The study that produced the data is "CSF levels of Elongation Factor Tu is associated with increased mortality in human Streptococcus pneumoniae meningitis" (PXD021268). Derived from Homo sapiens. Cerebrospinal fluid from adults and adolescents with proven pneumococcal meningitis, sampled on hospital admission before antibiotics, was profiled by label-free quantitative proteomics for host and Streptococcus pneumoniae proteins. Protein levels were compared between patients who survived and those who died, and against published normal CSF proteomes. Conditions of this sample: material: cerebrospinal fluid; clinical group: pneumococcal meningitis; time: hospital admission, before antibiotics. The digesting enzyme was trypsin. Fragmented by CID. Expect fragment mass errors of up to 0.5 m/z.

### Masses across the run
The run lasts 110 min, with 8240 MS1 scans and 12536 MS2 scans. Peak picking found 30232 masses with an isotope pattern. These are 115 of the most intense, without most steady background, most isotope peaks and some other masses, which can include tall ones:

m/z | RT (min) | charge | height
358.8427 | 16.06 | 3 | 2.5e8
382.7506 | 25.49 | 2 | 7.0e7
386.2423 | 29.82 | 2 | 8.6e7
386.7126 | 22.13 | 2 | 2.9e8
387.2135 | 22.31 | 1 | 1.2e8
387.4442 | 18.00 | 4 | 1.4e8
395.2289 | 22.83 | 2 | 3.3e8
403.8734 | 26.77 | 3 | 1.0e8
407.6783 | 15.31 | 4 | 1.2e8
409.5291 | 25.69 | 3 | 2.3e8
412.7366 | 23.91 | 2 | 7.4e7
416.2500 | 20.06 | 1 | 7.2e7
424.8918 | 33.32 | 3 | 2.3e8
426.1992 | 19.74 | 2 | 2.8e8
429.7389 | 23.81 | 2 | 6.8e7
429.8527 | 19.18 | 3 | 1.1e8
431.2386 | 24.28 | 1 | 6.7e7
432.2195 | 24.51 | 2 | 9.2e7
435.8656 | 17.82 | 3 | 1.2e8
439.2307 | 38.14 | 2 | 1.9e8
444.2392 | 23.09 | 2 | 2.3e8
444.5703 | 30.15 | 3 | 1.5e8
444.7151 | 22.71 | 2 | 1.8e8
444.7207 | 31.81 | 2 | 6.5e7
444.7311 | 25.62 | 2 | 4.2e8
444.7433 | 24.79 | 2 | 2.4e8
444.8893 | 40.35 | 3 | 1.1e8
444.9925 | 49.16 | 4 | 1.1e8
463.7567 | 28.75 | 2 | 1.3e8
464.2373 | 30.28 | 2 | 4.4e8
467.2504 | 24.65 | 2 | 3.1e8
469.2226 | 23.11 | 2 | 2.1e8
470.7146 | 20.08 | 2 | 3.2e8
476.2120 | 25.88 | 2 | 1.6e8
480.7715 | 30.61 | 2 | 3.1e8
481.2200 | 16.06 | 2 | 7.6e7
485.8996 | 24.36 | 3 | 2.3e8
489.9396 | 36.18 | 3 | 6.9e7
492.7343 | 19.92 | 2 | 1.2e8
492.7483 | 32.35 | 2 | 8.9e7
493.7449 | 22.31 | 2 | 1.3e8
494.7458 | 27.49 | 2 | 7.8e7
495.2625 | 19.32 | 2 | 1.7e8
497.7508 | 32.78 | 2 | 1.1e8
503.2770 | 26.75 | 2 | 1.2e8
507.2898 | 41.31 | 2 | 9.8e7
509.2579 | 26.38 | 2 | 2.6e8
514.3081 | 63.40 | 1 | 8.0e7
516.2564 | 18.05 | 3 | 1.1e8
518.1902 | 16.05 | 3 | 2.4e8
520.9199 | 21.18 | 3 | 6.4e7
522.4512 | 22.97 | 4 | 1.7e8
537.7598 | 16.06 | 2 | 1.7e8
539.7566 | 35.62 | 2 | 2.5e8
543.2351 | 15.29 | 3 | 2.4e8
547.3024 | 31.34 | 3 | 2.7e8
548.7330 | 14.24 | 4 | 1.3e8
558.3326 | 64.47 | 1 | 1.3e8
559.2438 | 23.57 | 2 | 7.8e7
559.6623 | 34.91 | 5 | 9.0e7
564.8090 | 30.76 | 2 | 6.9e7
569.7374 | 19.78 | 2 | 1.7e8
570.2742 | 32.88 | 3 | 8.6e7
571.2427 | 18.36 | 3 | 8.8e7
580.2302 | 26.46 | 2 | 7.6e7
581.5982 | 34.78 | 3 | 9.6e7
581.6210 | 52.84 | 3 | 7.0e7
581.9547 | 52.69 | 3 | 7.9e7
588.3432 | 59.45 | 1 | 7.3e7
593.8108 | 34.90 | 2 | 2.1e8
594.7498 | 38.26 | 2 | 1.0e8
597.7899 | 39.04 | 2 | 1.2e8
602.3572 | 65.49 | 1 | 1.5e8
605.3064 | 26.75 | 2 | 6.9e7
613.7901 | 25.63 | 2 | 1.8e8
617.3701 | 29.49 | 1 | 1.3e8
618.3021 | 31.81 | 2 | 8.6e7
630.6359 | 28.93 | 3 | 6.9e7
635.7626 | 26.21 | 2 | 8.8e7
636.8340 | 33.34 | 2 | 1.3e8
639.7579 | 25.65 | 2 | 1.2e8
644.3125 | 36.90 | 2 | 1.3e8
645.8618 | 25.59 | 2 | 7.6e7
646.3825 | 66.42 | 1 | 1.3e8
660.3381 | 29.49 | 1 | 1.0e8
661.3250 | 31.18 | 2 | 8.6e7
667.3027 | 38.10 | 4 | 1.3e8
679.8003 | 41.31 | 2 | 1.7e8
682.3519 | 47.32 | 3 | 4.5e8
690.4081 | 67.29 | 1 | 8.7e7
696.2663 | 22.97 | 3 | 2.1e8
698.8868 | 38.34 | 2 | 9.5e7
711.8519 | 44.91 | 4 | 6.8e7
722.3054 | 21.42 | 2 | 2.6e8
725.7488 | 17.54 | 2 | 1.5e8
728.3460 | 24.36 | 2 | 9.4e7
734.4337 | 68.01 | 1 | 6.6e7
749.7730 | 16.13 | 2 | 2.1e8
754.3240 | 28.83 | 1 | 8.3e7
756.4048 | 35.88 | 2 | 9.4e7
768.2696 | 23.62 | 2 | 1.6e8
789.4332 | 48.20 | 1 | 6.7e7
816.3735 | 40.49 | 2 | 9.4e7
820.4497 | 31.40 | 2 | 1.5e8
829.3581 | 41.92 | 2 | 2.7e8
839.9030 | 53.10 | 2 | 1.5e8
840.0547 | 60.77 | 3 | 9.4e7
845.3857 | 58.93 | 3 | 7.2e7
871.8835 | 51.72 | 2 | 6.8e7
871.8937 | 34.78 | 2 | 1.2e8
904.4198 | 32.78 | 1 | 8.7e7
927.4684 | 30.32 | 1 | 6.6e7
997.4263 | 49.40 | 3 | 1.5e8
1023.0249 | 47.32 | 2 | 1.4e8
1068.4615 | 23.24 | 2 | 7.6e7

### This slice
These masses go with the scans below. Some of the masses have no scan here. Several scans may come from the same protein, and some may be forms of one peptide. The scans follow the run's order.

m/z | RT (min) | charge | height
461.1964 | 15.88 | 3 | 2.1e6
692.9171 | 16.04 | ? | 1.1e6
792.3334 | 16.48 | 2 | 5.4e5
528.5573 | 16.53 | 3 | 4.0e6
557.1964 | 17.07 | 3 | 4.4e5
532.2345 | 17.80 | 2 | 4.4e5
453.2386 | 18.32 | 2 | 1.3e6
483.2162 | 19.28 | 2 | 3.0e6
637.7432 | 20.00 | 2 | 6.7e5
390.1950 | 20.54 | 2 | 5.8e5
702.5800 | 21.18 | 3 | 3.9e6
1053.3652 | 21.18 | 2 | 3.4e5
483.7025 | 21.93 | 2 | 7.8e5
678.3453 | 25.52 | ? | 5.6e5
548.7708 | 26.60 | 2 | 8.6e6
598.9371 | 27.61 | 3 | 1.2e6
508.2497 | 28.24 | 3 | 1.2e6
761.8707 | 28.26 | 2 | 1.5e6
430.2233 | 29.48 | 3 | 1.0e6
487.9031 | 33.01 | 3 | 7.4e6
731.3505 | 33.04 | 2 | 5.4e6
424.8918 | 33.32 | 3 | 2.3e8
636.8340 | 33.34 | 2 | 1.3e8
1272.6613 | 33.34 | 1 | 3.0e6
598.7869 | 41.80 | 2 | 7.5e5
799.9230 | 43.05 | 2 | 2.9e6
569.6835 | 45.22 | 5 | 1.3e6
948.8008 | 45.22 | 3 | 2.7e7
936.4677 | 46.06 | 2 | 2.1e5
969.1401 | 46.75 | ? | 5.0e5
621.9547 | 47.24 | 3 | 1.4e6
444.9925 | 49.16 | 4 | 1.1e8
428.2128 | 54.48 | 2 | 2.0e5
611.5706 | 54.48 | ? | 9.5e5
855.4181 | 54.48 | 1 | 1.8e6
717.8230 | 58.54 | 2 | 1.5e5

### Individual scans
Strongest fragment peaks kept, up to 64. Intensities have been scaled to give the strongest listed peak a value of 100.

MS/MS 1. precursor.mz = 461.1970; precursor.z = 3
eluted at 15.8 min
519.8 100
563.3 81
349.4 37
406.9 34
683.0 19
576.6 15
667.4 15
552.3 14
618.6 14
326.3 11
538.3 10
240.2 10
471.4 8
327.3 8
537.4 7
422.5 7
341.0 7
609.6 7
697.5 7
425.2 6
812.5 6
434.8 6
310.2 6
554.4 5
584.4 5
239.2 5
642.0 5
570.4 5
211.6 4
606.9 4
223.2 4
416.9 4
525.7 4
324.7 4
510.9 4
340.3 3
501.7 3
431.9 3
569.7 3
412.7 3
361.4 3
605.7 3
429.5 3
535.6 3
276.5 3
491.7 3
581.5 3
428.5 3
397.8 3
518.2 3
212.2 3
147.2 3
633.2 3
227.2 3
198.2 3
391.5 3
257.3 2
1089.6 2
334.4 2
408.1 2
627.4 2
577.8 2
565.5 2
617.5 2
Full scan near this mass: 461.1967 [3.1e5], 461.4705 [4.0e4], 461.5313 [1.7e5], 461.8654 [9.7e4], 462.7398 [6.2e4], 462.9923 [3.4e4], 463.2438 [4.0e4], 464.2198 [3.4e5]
Peptide: QQSPEDC[+57.0215]DFKK
Probability correct: 99%
Peaks accounted for: 147.2 -> y1 | 240.2 -> b2-NH3 | 326.3 -> b3-H2O | 349.4 -> y5++ | 406.9 -> y6++ | 422.5 -> y3 | 471.4 -> y7++ | 519.8 -> y8++ | 537.4 -> y4 | 552.3 -> b5-H2O | 563.3 -> y9++ | 570.4 -> b5 | 618.6 -> b10++ or y10-H2O++ | 627.4 -> y10++ | 667.4 -> b6-H2O | 697.5 -> y5 | 812.5 -> y6

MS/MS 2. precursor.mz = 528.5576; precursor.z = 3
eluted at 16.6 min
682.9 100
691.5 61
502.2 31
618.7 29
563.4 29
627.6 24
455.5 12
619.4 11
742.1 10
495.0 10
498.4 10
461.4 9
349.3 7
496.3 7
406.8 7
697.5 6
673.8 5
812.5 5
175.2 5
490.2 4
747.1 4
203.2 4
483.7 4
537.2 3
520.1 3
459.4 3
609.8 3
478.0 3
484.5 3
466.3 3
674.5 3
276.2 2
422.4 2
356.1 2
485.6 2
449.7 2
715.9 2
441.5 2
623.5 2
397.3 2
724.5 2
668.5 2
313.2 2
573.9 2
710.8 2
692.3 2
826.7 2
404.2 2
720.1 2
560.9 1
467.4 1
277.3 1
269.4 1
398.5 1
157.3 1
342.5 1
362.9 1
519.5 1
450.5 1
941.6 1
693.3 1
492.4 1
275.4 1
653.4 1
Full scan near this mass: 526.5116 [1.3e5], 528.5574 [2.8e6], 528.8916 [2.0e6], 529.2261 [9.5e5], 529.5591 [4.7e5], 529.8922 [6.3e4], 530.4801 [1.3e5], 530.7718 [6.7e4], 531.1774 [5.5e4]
Relative to scan 1, the neutral mass is about 202.08 Da heavier. Recurring here: that scan's y3, y4, y5, y5++, y6, y6++, y9++ and y10++.
Peptide: TTQQSPEDC[+57.0215]DFKK
Probability correct: 99%
Peaks accounted for: 175.2 -> a2 | 203.2 -> b2 | 349.3 -> y5++ | 406.8 -> y6++ | 422.4 -> y3 | 455.5 -> y11-H2O+++ | 459.4 -> b4 | 461.4 -> y11+++ | 495.0 -> y12+++ | 537.2 -> y4 | 563.4 -> y9++ | 618.7 -> y10-H2O++ or y10-NH3++ | 627.6 -> y10++ | 691.5 -> y11++ | 697.5 -> y5 | 742.1 -> y12++ | 812.5 -> y6

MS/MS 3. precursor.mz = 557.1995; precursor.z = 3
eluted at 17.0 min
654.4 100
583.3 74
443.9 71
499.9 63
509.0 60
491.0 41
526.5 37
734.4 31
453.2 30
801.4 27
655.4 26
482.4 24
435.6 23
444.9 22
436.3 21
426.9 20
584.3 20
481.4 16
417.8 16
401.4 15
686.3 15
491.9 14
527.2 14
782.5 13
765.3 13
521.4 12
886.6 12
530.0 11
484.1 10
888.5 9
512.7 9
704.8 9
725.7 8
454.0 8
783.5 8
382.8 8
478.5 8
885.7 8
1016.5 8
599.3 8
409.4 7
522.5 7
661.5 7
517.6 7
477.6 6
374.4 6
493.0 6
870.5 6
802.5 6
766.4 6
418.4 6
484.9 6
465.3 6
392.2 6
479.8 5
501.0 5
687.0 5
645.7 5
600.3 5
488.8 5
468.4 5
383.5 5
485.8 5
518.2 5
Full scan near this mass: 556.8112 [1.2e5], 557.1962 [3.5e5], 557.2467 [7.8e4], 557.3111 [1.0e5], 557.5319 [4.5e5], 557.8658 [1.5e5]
Peptide: SDC[+57.0215]HGEDSQAFC[+57.0215]EK
Probability correct: 99%
Peaks accounted for: 401.4 -> b7++ | 435.6 -> y7++ or b8-H2O++ | 436.3 -> y3 | 499.9 -> b9-H2O++ | 509.0 -> b9++ | 583.3 -> y4 | 584.3 -> y4 isotope | 654.4 -> y5 | 655.4 -> y5 isotope | 686.3 -> b6 | 734.4 -> y12++ | 782.5 -> y6 | 783.5 -> y6 isotope | 801.4 -> b7 | 802.5 -> b7 isotope | 888.5 -> b8 | 1016.5 -> b9

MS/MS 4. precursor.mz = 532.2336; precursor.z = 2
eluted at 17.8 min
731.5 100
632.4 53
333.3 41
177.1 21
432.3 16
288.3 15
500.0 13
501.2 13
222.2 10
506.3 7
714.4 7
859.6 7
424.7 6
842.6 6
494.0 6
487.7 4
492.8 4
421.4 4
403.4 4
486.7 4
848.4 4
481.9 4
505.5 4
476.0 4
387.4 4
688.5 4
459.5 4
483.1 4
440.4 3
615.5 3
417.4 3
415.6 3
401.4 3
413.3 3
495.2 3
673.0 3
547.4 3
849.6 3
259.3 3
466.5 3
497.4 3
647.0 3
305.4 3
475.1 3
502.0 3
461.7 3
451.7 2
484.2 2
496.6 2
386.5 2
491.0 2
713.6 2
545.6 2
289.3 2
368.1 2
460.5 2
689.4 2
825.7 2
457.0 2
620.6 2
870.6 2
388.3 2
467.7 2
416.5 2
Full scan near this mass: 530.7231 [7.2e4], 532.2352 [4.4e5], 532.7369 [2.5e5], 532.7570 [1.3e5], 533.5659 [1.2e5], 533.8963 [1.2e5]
Peptide: [+57.0215]-FQVDNNNR
Probability correct: 90%
Peaks accounted for: 177.1 -> a1 | 289.3 -> y2 | 333.3 -> b2 | 403.4 -> y3 | 432.3 -> b3 | 547.4 -> b4 | 632.4 -> y5 | 714.4 -> y6-NH3 | 731.5 -> y6 | 859.6 -> y7

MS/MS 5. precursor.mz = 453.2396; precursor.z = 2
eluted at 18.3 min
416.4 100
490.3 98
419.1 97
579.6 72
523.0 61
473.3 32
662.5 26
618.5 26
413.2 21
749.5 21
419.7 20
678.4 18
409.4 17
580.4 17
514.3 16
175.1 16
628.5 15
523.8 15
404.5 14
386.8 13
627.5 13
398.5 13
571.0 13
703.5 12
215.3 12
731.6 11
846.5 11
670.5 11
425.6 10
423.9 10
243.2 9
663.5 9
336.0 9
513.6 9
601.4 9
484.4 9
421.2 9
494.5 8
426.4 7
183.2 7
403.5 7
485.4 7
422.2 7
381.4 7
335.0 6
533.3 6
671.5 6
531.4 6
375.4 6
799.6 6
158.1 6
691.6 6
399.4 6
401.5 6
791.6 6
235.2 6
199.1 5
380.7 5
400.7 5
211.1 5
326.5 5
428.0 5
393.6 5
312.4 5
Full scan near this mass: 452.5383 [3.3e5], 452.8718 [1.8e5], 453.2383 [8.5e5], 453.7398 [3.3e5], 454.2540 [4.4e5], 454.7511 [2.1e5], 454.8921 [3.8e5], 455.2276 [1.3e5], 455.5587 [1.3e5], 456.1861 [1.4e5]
Peptide: RAFDQIR
Probability correct: 99%
Peaks accounted for: 158.1 -> y1-NH3 | 175.1 -> y1 | 211.1 -> b2-NH3 | 416.4 -> y3 | 473.3 -> b4-NH3 | 490.3 -> b4 | 514.3 -> y4-NH3 | 531.4 -> y4 | 601.4 -> b5-NH3 | 618.5 -> b5 | 678.4 -> y5 | 731.6 -> b6 | 749.5 -> y6

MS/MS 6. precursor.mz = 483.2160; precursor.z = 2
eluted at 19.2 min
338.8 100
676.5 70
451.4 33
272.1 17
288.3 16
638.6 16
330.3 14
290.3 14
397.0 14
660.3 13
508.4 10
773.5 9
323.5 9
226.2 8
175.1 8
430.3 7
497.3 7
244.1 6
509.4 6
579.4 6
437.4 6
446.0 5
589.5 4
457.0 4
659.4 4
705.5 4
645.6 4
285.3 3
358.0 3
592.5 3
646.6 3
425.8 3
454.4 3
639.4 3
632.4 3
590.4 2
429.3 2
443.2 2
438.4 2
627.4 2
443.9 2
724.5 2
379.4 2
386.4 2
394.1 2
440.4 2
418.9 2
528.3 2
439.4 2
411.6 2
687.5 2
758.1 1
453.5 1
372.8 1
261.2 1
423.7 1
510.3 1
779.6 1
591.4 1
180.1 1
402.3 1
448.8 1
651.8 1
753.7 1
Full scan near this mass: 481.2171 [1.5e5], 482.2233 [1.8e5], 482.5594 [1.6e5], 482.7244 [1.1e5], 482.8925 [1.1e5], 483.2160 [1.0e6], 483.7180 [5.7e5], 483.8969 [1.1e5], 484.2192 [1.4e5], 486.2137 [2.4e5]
Peptide: EC[+57.0215]PQYIR
Probability correct: 99%
Peaks accounted for: 175.1 -> y1 | 272.1 -> b2-H2O | 288.3 -> y2 | 290.3 -> b2 or y4++ | 338.8 -> y5++ | 451.4 -> y3 | 497.3 -> b4-H2O | 579.4 -> y4 | 659.4 -> y5-NH3 | 660.3 -> b5-H2O | 676.5 -> y5 | 773.5 -> b6-H2O

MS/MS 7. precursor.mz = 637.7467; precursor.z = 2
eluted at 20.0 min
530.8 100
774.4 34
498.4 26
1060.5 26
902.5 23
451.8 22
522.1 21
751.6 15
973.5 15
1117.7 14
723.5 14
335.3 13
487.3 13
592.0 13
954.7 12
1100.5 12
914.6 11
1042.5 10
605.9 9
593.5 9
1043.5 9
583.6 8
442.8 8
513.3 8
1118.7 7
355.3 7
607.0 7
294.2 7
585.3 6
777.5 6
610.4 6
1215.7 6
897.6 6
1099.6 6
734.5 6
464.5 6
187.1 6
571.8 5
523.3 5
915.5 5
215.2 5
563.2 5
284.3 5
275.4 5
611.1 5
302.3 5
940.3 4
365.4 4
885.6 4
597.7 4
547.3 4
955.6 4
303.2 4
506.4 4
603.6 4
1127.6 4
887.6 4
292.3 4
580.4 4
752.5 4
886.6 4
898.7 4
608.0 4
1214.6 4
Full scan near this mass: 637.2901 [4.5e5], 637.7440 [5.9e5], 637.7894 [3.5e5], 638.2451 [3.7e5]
Peptide: DVSAQM[+15.9949]EYC[+57.0215]R
Probability correct: 99%
Peaks accounted for: 215.2 -> b2 | 284.3 -> b3-H2O | 302.3 -> b3 | 335.3 -> y2 | 355.3 -> b4-H2O | 442.8 -> y6-H2O++ | 451.8 -> y6++ | 487.3 -> y7++ | 498.4 -> y3 | 522.1 -> y8-H2O++ | 530.8 -> y8++ | 580.4 -> y9++ | 610.4 -> y4-NH3 | 774.4 -> y5 | 777.5 -> b7 | 902.5 -> y6 | 973.5 -> y7 | 1042.5 -> y8-H2O | 1060.5 -> y8 | 1100.5 -> b9

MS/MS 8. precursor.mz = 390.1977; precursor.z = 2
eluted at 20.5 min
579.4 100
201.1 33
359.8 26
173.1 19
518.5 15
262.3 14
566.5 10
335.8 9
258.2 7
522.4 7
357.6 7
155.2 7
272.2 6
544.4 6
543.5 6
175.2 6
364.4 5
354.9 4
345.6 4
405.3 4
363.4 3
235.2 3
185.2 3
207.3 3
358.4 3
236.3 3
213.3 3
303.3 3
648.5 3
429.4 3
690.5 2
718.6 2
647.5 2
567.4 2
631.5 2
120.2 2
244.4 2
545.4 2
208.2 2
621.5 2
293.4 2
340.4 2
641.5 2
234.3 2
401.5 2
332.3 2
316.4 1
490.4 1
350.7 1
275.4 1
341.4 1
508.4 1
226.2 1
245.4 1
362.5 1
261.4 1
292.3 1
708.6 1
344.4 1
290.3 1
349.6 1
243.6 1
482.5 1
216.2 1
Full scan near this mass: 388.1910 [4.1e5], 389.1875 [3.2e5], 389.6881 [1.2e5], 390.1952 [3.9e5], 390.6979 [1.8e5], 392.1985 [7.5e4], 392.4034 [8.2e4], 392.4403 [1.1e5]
Peptide: AEGFISR
Probability correct: 98%
Peaks accounted for: 120.2 -> imm. F | 173.1 -> a2 | 175.2 -> y1 | 201.1 -> b2 | 258.2 -> b3 | 262.3 -> y2 | 354.9 -> y6++ | 405.3 -> b4 | 518.5 -> b5 | 522.4 -> y4 | 579.4 -> y5 | 690.5 -> y6-H2O

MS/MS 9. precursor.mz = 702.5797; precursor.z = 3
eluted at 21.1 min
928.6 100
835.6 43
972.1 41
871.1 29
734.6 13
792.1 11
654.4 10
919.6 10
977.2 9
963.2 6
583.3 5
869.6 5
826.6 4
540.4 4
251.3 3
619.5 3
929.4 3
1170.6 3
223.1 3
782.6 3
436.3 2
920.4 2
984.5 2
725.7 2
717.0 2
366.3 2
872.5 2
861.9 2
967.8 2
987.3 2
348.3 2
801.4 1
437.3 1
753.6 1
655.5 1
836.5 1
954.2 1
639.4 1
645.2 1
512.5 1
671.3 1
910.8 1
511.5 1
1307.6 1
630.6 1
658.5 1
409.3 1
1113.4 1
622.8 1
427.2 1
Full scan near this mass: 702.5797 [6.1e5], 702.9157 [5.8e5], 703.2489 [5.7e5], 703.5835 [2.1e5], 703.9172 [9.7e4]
Compared with scan 3, this peptide measures about 436.14 Da heavier. The peaks in common include that scan's y3, y4, y5, y6 and y12++.
Peptide: YSDASDC[+57.0215]HGEDSQAFC[+57.0215]EK
Probability correct: 99%
Peaks accounted for: 223.1 -> a2 | 251.3 -> b2 | 436.3 -> y3 | 583.3 -> y4 | 654.4 -> y5 | 655.5 -> y5 isotope | 734.6 -> y12++ | 782.6 -> y6 | 792.1 -> y13++ | 826.6 -> y14-H2O++ | 835.6 -> y14++ | 869.6 -> y7 | 871.1 -> y15++ | 919.6 -> y16-H2O++ | 928.6 -> y16++ | 963.2 -> y17-H2O++ | 972.1 -> y17++ | 1170.6 -> y10 | 1307.6 -> y11

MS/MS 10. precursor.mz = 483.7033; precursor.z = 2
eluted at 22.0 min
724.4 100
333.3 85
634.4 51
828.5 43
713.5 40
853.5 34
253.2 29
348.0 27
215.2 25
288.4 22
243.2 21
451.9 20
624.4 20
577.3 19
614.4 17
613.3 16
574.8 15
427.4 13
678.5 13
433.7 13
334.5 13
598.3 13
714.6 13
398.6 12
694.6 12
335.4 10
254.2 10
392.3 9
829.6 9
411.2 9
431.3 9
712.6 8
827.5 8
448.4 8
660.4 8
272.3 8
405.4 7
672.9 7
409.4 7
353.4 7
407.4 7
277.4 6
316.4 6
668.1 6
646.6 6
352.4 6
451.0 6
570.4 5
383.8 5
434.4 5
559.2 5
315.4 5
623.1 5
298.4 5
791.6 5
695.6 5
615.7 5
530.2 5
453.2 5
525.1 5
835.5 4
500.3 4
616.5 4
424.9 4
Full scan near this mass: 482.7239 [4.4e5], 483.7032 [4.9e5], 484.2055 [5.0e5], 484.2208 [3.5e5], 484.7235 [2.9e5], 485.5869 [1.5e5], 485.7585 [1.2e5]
Peptide: IEM[+15.9949]EDWK
Probability correct: 99%
Peaks accounted for: 243.2 -> b2 | 315.4 -> y2-H2O | 333.3 -> y2 | 427.4 -> y6++ | 431.3 -> y3-NH3 | 448.4 -> y3 | 577.3 -> y4 | 634.4 -> b5 | 724.4 -> y5 | 835.5 -> y6-H2O | 853.5 -> y6

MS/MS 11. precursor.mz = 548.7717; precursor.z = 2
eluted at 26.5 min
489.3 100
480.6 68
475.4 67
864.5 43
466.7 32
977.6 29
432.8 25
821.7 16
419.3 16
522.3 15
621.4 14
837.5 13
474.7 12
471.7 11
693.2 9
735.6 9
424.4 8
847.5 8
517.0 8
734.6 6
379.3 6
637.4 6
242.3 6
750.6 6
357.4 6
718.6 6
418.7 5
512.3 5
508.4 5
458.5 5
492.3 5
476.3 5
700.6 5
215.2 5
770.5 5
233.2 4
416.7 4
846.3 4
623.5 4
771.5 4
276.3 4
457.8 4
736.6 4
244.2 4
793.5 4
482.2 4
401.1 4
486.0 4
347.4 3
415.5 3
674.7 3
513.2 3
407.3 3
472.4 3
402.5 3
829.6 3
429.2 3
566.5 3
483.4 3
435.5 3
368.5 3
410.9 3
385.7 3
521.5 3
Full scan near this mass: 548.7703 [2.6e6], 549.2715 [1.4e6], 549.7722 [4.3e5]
Peptide: LQHLENELT
Probability correct: 99%
Peaks accounted for: 233.2 -> y2 | 242.3 -> b2 | 379.3 -> b3 | 419.3 -> y7-H2O++ | 432.8 -> b7++ | 475.4 -> b4-NH3 | 489.3 -> b8++ | 621.4 -> b5 | 735.6 -> b6 | 736.6 -> b6 isotope | 837.5 -> y7-H2O | 847.5 -> b7-NH3 | 864.5 -> b7 | 977.6 -> b8

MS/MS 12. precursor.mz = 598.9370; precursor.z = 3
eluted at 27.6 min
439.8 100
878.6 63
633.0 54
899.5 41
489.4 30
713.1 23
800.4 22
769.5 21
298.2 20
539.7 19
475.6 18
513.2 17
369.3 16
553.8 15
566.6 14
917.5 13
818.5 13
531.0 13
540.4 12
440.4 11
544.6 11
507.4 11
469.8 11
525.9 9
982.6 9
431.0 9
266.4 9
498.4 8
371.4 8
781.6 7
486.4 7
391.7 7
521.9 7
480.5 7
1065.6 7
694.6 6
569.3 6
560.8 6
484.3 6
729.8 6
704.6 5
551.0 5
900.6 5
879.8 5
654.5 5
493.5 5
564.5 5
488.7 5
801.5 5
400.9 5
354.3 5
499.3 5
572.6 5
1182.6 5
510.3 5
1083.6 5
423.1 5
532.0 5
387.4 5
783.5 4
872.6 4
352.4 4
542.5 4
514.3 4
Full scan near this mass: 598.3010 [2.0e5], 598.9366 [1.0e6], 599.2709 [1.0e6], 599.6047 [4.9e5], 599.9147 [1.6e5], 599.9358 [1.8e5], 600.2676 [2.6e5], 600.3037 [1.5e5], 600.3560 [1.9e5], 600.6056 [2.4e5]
Peptide: QELC[+57.0215]GTEVPSVPEHGR
Probability correct: 99%
Peaks accounted for: 266.4 -> b4++ | 298.2 -> y5++ | 354.3 -> b3-NH3 | 369.3 -> y3 | 371.4 -> b3 | 431.0 -> y8-H2O++ | 439.8 -> y8++ | 475.6 -> y13+++ | 489.4 -> y9++ | 498.4 -> y4 | 553.8 -> y10++ | 633.0 -> y12++ | 713.1 -> y13++ | 769.5 -> y14++ | 781.6 -> y7 | 800.4 -> b7-H2O | 801.5 -> b7-H2O isotope | 818.5 -> b7 | 878.6 -> y8 | 879.8 -> y8 isotope | 899.5 -> b8-H2O | 900.6 -> b8-H2O isotope | 917.5 -> b8 | 1083.6 -> b10-H2O

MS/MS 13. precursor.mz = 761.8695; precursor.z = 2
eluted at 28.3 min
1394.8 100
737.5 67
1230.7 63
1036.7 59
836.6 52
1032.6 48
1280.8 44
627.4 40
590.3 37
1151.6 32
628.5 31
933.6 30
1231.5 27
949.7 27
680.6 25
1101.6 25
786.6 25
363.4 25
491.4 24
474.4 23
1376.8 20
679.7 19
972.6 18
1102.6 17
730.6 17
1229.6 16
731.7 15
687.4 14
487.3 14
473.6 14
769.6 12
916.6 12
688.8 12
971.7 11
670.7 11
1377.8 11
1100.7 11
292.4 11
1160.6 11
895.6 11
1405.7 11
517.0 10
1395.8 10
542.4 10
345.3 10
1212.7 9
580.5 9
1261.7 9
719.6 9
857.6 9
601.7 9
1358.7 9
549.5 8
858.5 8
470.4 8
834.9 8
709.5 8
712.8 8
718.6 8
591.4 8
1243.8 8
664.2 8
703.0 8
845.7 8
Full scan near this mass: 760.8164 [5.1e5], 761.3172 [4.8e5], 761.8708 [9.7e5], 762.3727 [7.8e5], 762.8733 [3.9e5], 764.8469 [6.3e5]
Peptide: KNEDSLVFVQTDK
Probability correct: 99%
Peaks accounted for: 345.3 -> y3-H2O | 363.4 -> y3 | 470.4 -> b4-NH3 | 487.3 -> b4 | 491.4 -> y4 | 517.0 -> b9++ | 590.3 -> y5 | 591.4 -> y5 isotope | 687.4 -> b6 | 737.5 -> y6 | 786.6 -> b7 | 836.6 -> y7 | 916.6 -> b8-NH3 | 933.6 -> b8 | 949.7 -> y8 | 1032.6 -> b9 | 1036.7 -> y9 | 1151.6 -> y10 | 1160.6 -> b10 | 1243.8 -> b11-H2O | 1261.7 -> b11 | 1280.8 -> y11 | 1358.7 -> b12-H2O | 1376.8 -> b12 | 1394.8 -> y12 | 1395.8 -> y12 isotope

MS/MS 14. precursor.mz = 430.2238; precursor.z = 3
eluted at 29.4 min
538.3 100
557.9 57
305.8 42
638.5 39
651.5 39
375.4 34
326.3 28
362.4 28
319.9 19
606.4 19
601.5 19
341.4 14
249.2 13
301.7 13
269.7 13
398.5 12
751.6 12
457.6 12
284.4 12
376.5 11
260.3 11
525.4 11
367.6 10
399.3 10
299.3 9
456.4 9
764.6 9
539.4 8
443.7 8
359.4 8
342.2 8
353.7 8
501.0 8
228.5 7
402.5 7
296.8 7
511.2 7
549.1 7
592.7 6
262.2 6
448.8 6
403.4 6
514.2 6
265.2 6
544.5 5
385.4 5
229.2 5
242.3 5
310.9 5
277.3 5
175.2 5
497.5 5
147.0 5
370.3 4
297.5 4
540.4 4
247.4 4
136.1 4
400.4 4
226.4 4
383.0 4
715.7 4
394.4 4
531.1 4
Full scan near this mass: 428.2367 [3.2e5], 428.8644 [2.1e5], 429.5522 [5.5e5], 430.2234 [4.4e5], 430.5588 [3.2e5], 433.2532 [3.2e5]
Peptide: SSNHVLIYLDK
Probability correct: 99%
Peaks accounted for: 136.1 -> imm. Y | 175.2 -> b2 | 262.2 -> y2 | 269.7 -> y4++ | 319.9 -> b6++ | 326.3 -> y5++ | 367.6 -> b7-H2O++ | 375.4 -> y3 | 383.0 -> y6++ | 501.0 -> y8++ | 525.4 -> b5 | 538.3 -> y4 | 539.4 -> y4 isotope | 557.9 -> y9++ | 601.5 -> y10++ | 638.5 -> b6 | 651.5 -> y5 | 751.6 -> b7 | 764.6 -> y6

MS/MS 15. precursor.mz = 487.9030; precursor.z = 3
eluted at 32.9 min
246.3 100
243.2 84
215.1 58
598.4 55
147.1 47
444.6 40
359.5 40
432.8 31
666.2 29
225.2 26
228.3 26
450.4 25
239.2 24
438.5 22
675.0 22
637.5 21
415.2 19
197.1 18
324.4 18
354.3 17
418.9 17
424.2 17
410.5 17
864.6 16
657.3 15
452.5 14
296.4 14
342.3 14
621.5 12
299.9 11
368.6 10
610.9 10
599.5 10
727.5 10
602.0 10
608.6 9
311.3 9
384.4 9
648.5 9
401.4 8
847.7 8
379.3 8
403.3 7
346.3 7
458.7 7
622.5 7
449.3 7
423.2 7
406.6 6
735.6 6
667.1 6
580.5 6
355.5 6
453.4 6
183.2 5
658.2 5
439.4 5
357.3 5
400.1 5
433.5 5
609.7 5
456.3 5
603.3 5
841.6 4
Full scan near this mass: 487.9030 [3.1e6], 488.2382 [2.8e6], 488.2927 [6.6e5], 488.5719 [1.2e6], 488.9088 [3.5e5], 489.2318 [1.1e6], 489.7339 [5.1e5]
Relative to scan 11, the neutral mass is about 365.16 Da heavier. Recurring here: that scan's b3, b5, b6, b7 and b7++. Shifted by that mass: scan 11's y2 to 598.4 (y5 here).
Peptide: LQHLENELTHDI
Probability correct: 99%
Peaks accounted for: 225.2 -> b2-NH3 | 243.2 -> y4++ | 299.9 -> y5++ | 311.3 -> b5++ | 359.5 -> b6-H2O++ | 368.6 -> b6++ | 379.3 -> b3 | 384.4 -> y3 | 432.8 -> b7++ | 450.4 -> y11+++ | 598.4 -> y5 | 599.5 -> y5 isotope | 603.3 -> b5-H2O | 608.6 -> b10++ | 610.9 -> y10++ | 621.5 -> b5 | 675.0 -> y11++ | 727.5 -> y6 | 735.6 -> b6 | 841.6 -> y7 | 864.6 -> b7

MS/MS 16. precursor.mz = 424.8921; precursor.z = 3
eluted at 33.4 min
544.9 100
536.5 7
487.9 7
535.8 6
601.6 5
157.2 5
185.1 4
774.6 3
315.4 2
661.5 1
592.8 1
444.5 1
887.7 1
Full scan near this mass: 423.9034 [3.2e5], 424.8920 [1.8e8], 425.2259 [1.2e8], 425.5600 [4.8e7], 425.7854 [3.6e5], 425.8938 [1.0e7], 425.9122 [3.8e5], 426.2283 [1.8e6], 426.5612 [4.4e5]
Peptide: ALNSIIDVYHK
Probability correct: 99%
Peaks accounted for: 157.2 -> a2 | 185.1 -> b2 | 487.9 -> y8++ | 535.8 -> y9-H2O++ | 544.9 -> y9++ | 601.6 -> y10++ | 661.5 -> y5 | 774.6 -> y6 | 887.7 -> y7

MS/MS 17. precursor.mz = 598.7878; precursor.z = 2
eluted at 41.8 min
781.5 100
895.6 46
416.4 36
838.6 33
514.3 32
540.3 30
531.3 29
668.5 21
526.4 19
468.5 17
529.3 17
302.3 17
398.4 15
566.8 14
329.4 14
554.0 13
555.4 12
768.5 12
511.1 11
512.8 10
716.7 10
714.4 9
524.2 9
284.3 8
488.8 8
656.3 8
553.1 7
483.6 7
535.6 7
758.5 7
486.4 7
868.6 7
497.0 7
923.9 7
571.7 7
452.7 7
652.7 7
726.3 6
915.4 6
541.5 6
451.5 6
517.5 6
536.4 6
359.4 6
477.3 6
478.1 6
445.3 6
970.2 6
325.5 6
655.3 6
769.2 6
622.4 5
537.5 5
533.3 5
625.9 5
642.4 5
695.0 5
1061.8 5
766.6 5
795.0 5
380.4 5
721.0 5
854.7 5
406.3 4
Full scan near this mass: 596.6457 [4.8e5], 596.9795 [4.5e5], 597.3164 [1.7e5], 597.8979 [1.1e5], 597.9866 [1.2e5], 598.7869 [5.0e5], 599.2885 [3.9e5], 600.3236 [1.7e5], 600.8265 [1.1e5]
Peptide: C[+57.0215]PAPELLGGPSV
Probability correct: 99%
Peaks accounted for: 284.3 -> y3-H2O | 302.3 -> y3 | 329.4 -> b3 | 359.4 -> y4 | 398.4 -> a4 or y5-H2O | 416.4 -> y5 | 529.3 -> y6 | 555.4 -> b5 | 668.5 -> b6 | 781.5 -> b7 | 838.6 -> b8 | 868.6 -> y9 | 895.6 -> b9

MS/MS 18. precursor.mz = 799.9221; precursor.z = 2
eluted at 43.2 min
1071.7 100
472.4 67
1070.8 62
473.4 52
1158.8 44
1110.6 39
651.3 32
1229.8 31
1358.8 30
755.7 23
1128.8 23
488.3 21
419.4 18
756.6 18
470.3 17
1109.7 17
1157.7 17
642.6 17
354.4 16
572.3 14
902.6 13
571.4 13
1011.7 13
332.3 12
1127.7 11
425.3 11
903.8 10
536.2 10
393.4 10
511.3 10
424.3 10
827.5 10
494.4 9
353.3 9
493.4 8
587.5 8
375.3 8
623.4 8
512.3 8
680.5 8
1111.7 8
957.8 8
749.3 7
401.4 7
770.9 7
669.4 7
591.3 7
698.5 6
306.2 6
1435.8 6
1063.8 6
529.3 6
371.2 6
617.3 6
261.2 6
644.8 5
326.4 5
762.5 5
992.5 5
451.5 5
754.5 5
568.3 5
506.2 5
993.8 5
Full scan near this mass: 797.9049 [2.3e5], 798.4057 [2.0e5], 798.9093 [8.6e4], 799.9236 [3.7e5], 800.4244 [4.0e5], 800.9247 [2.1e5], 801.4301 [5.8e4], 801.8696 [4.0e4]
Peptide: QLEASPAFLAVPVEK
Probability correct: 99%
Peaks accounted for: 353.3 -> b3-H2O | 371.2 -> b3 | 375.3 -> y3 | 424.3 -> b4-H2O | 425.3 -> b4-NH3 | 472.4 -> y4 | 511.3 -> b5-H2O | 529.3 -> b5 | 536.2 -> y10++ | 571.4 -> y5 | 642.6 -> y6 | 669.4 -> a7 | 680.5 -> b7-NH3 | 755.7 -> y7 | 827.5 -> b8-NH3 | 902.6 -> y8 | 957.8 -> b9 | 1070.8 -> y10 | 1109.7 -> b11-H2O | 1110.6 -> b11-NH3 | 1111.7 -> b11-NH3 isotope | 1127.7 -> b11 | 1157.7 -> y11 | 1435.8 -> b14-NH3

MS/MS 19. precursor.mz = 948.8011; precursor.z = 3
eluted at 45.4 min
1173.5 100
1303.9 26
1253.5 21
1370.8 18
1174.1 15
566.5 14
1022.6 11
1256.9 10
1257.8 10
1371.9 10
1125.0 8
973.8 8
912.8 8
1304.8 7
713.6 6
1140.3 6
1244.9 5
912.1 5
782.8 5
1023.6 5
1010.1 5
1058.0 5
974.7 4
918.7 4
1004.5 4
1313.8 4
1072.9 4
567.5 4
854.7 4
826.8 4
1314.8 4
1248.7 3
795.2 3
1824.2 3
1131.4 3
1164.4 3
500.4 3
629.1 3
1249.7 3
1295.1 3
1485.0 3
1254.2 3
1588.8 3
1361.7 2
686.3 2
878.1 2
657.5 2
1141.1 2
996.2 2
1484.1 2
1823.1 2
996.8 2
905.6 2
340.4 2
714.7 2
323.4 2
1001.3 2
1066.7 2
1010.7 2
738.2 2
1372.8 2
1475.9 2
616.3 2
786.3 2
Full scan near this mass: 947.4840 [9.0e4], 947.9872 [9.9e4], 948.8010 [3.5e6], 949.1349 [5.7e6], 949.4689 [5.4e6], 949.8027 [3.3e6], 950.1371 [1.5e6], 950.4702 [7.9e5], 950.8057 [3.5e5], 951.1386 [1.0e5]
Peptide: THTC[+57.0215]PPC[+57.0215]PAPELLGGPSVFLFPPKPK
Probability correct: 99%
Peaks accounted for: 340.4 -> b3 | 500.4 -> b4 | 566.5 -> y5 | 567.5 -> y5 isotope | 629.1 -> y11++ | 657.5 -> y12++ | 686.3 -> y13++ | 713.6 -> y6 | 714.7 -> y6 isotope | 795.2 -> b15++ | 826.8 -> y7 | 878.1 -> b17-H2O++ | 912.1 -> y17++ | 973.8 -> y8 | 974.7 -> y8 isotope | 996.2 -> y19++ | 1004.5 -> b9-H2O | 1010.1 -> b19++ | 1022.6 -> b9 | 1023.6 -> b9 isotope | 1066.7 -> b20++ | 1125.0 -> y21++ | 1140.3 -> b21++ | 1164.4 -> y22-H2O++ | 1173.5 -> y22++ | 1248.7 -> b11 | 1249.7 -> b11 isotope | 1253.5 -> y23++ | 1256.9 -> y11 | 1257.8 -> y11 isotope | 1303.9 -> y24++ | 1313.8 -> y12 | 1314.8 -> y12 isotope | 1361.7 -> b12 | 1370.8 -> y13 | 1371.9 -> y13 isotope | 1484.1 -> y14 | 1485.0 -> y14 isotope | 1588.8 -> b15 | 1823.1 -> y17 | 1824.2 -> y17 isotope

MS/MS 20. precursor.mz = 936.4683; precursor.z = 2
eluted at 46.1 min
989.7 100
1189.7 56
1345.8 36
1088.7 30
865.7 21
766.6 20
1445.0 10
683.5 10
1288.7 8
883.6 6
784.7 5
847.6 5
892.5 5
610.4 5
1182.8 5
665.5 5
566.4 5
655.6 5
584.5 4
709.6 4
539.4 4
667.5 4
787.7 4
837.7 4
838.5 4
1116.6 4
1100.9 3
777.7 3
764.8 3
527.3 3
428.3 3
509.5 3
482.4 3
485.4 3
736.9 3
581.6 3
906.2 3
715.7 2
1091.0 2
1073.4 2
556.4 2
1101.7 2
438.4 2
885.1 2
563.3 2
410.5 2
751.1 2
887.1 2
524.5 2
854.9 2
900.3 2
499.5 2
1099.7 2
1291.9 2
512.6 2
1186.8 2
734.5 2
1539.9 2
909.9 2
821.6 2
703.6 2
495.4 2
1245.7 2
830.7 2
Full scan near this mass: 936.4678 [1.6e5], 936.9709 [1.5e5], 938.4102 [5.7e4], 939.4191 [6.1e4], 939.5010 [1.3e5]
Peptide: AGVAEVGVTVPDTITEWK
Probability correct: 99%
Peaks accounted for: 428.3 -> b5 | 499.5 -> a6 | 509.5 -> b6-H2O | 527.3 -> b6 | 556.4 -> a7 | 563.3 -> y4 | 566.4 -> b7-H2O | 584.5 -> b7 | 655.6 -> a8 | 665.5 -> b8-H2O | 683.5 -> b8 | 766.6 -> b9-H2O | 784.7 -> b9 | 787.7 -> y14++ | 865.7 -> b10-H2O | 883.6 -> b10 | 989.7 -> y8 | 1088.7 -> y9 | 1189.7 -> y10 | 1291.9 -> b14-H2O | 1345.8 -> y12 | 1445.0 -> y13 | 1539.9 -> b16

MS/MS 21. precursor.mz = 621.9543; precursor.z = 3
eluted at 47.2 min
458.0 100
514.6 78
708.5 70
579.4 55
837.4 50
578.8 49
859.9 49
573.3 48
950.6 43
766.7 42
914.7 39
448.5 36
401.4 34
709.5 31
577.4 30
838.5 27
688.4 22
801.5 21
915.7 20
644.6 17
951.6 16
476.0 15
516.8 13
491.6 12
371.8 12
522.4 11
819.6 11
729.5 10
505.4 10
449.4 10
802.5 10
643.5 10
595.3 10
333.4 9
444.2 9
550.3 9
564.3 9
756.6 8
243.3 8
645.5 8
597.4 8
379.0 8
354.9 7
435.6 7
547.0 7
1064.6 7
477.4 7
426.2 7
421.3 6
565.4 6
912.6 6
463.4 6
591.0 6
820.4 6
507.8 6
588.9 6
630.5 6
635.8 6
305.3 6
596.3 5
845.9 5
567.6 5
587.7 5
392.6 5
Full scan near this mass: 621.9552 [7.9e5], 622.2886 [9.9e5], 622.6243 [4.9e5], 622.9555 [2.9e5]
Compared with scan 10, the neutral mass is about 897.45 Da heavier. Shared peaks include that scan's y2, y3 and y4.
Peptide: RM[+15.9949]GPTELLIEMEDWK
Probability correct: 98%
Peaks accounted for: 333.4 -> y2 | 354.9 -> y5++ | 401.4 -> b7++ | 448.5 -> y3 | 449.4 -> y3 isotope | 458.0 -> b8++ | 476.0 -> y7++ | 505.4 -> b9-H2O++ | 514.6 -> b9++ | 577.4 -> y4 | 578.8 -> b10++ | 588.9 -> y9++ | 644.6 -> b11++ or y10-H2O++ | 688.4 -> b6 | 708.5 -> y5 | 709.5 -> y5 isotope | 766.7 -> b13++ | 801.5 -> b7 | 802.5 -> b7 isotope | 819.6 -> y6-H2O | 837.4 -> y6 | 838.5 -> y6 isotope | 914.7 -> b8 | 915.7 -> b8 isotope | 950.6 -> y7 | 951.6 -> y7 isotope

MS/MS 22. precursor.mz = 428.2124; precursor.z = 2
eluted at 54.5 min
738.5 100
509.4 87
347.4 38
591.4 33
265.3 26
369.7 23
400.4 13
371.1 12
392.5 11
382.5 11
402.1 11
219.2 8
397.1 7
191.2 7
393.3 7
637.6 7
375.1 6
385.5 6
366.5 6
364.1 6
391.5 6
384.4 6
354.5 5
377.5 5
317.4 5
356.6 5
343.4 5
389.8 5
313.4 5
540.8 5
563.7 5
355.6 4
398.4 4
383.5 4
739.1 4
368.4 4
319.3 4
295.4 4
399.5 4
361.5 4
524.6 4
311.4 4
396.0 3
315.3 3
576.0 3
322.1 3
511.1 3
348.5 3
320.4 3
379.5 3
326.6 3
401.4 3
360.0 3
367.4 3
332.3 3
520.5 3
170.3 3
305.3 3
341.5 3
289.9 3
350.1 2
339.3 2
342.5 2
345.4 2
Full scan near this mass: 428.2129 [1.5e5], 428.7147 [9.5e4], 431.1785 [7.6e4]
Peptide: AFQPFFV
Probability correct: 90%
Peaks accounted for: 191.2 -> a2 | 219.2 -> b2 | 265.3 -> y2 | 319.3 -> a3 | 347.4 -> b3 | 509.4 -> y4 | 591.4 -> b5 | 738.5 -> b6

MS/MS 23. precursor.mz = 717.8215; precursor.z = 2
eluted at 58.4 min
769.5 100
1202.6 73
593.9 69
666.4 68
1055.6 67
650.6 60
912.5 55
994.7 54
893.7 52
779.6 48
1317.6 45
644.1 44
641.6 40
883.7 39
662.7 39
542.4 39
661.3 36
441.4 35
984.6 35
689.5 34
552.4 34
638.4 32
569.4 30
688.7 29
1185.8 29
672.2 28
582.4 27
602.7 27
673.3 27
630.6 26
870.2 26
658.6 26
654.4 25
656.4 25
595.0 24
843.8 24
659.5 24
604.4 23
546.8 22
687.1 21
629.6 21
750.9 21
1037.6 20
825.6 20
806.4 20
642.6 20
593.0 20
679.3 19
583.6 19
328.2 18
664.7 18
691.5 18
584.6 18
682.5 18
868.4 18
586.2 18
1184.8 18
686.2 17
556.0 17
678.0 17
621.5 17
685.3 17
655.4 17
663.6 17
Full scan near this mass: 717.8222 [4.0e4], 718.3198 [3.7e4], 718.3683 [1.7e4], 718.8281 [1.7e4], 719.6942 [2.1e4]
Peptide: DDPLTNLNTAFDV
Probability correct: 99%
Peaks accounted for: 328.2 -> b3 | 441.4 -> b4 | 542.4 -> b5 | 552.4 -> y5 | 638.4 -> b6-H2O | 656.4 -> b6 | 666.4 -> y6 | 769.5 -> b7 | 779.6 -> y7 | 883.7 -> b8 | 893.7 -> y8 | 984.6 -> b9 | 994.7 -> y9 | 1037.6 -> b10-H2O | 1055.6 -> b10 | 1185.8 -> b11-NH3 | 1202.6 -> b11 | 1317.6 -> b12

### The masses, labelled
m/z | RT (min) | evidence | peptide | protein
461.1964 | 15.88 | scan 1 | QQSPEDC[+57.0215]DFKK | CAMP
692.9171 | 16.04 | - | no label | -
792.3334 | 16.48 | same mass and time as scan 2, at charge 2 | TTQQSPEDC[+57.0215]DFKK | CAMP
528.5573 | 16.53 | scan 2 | TTQQSPEDC[+57.0215]DFKK | CAMP
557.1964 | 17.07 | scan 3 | SDC[+57.0215]HGEDSQAFC[+57.0215]EK | A2M
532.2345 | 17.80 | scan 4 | [+57.0215]-FQVDNNNR | A2M
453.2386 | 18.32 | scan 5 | RAFDQIR | TKT (or a close relative)
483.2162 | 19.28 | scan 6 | EC[+57.0215]PQYIR | S100A8 (or a close relative)
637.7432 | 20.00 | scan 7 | DVSAQM[+15.9949]EYC[+57.0215]R | FGB
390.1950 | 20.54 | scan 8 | AEGFISR | CAPG
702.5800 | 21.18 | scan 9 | YSDASDC[+57.0215]HGEDSQAFC[+57.0215]EK | A2M
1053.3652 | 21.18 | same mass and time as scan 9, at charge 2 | YSDASDC[+57.0215]HGEDSQAFC[+57.0215]EK | A2M
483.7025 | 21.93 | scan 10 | IEM[+15.9949]EDWK | FGB
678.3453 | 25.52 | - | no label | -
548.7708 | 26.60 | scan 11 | LQHLENELT | SERPINA1
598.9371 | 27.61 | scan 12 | QELC[+57.0215]GTEVPSVPEHGR | A2M
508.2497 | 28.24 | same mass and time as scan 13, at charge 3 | KNEDSLVFVQTDK | A2M
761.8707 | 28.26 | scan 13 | KNEDSLVFVQTDK | A2M
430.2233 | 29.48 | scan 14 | SSNHVLIYLDK | A2M
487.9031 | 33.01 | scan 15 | LQHLENELTHDI | SERPINA1
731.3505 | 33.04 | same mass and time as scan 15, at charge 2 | LQHLENELTHDI | SERPINA1
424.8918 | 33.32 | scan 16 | ALNSIIDVYHK | S100A8
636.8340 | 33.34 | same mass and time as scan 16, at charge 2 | ALNSIIDVYHK | S100A8
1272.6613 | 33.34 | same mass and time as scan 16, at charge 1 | ALNSIIDVYHK | S100A8
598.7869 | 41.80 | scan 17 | C[+57.0215]PAPELLGGPSV | Immunoglobulin gamma-1 heavy chain (P0DOX5) (or a close relative)
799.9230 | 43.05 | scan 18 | QLEASPAFLAVPVEK | A2M
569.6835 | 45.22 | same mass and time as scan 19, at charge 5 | THTC[+57.0215]PPC[+57.0215]PAPELLGGPSVFLFPPKPK | Immunoglobulin gamma-1 heavy chain (P0DOX5) (or a close relative)
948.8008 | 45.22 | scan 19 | THTC[+57.0215]PPC[+57.0215]PAPELLGGPSVFLFPPKPK | Immunoglobulin gamma-1 heavy chain (P0DOX5) (or a close relative)
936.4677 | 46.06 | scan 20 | AGVAEVGVTVPDTITEWK | A2M
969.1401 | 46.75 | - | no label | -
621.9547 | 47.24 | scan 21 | RM[+15.9949]GPTELLIEMEDWK | FGB
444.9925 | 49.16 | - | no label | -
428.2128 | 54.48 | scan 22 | AFQPFFV | A2M (or a close relative)
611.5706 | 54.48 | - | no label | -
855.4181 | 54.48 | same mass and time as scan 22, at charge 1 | AFQPFFV | A2M (or a close relative)
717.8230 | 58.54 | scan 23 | DDPLTNLNTAFDV | ACTN1

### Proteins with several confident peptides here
- Scans 1 and 2: 2 peptides of Cathelicidin antimicrobial peptide (CAMP, P49913). These scans cover residues 89-101 of its 170 residues.
- Scans 3, 4, 9, 12, 13, 14, 18, 20 and 22: 9 peptides of Alpha-2-macroglobulin (A2M, P01023). These scans cover residues 123-135, 272-289, 749-766, 788-794, 827-841, 880-895, 1290-1297 and 1411-1421 of its 1474 residues. 1 of the peptides could also come from a close relative.
- Scans 6 and 16: 2 peptides of Protein S100-A8 (S100A8, P05109). These scans cover residues 8-18 and 41-47 of its 93 residues. 1 of the peptides could also come from a close relative.
- Scans 7, 10 and 21: 3 peptides of Fibrinogen beta chain (FGB, P02675). These scans cover residues 215-224 and 334-348 of its 491 residues.
- Scans 11 and 15: 2 peptides of Alpha-1-antitrypsin (SERPINA1, P01009). These scans cover residues 284-295 of its 418 residues.
- Scans 17 and 19: 2 peptides of Immunoglobulin gamma-1 heavy chain (P0DOX5). These scans cover residues 225-250 of its 449 residues. Each could also come from a close relative.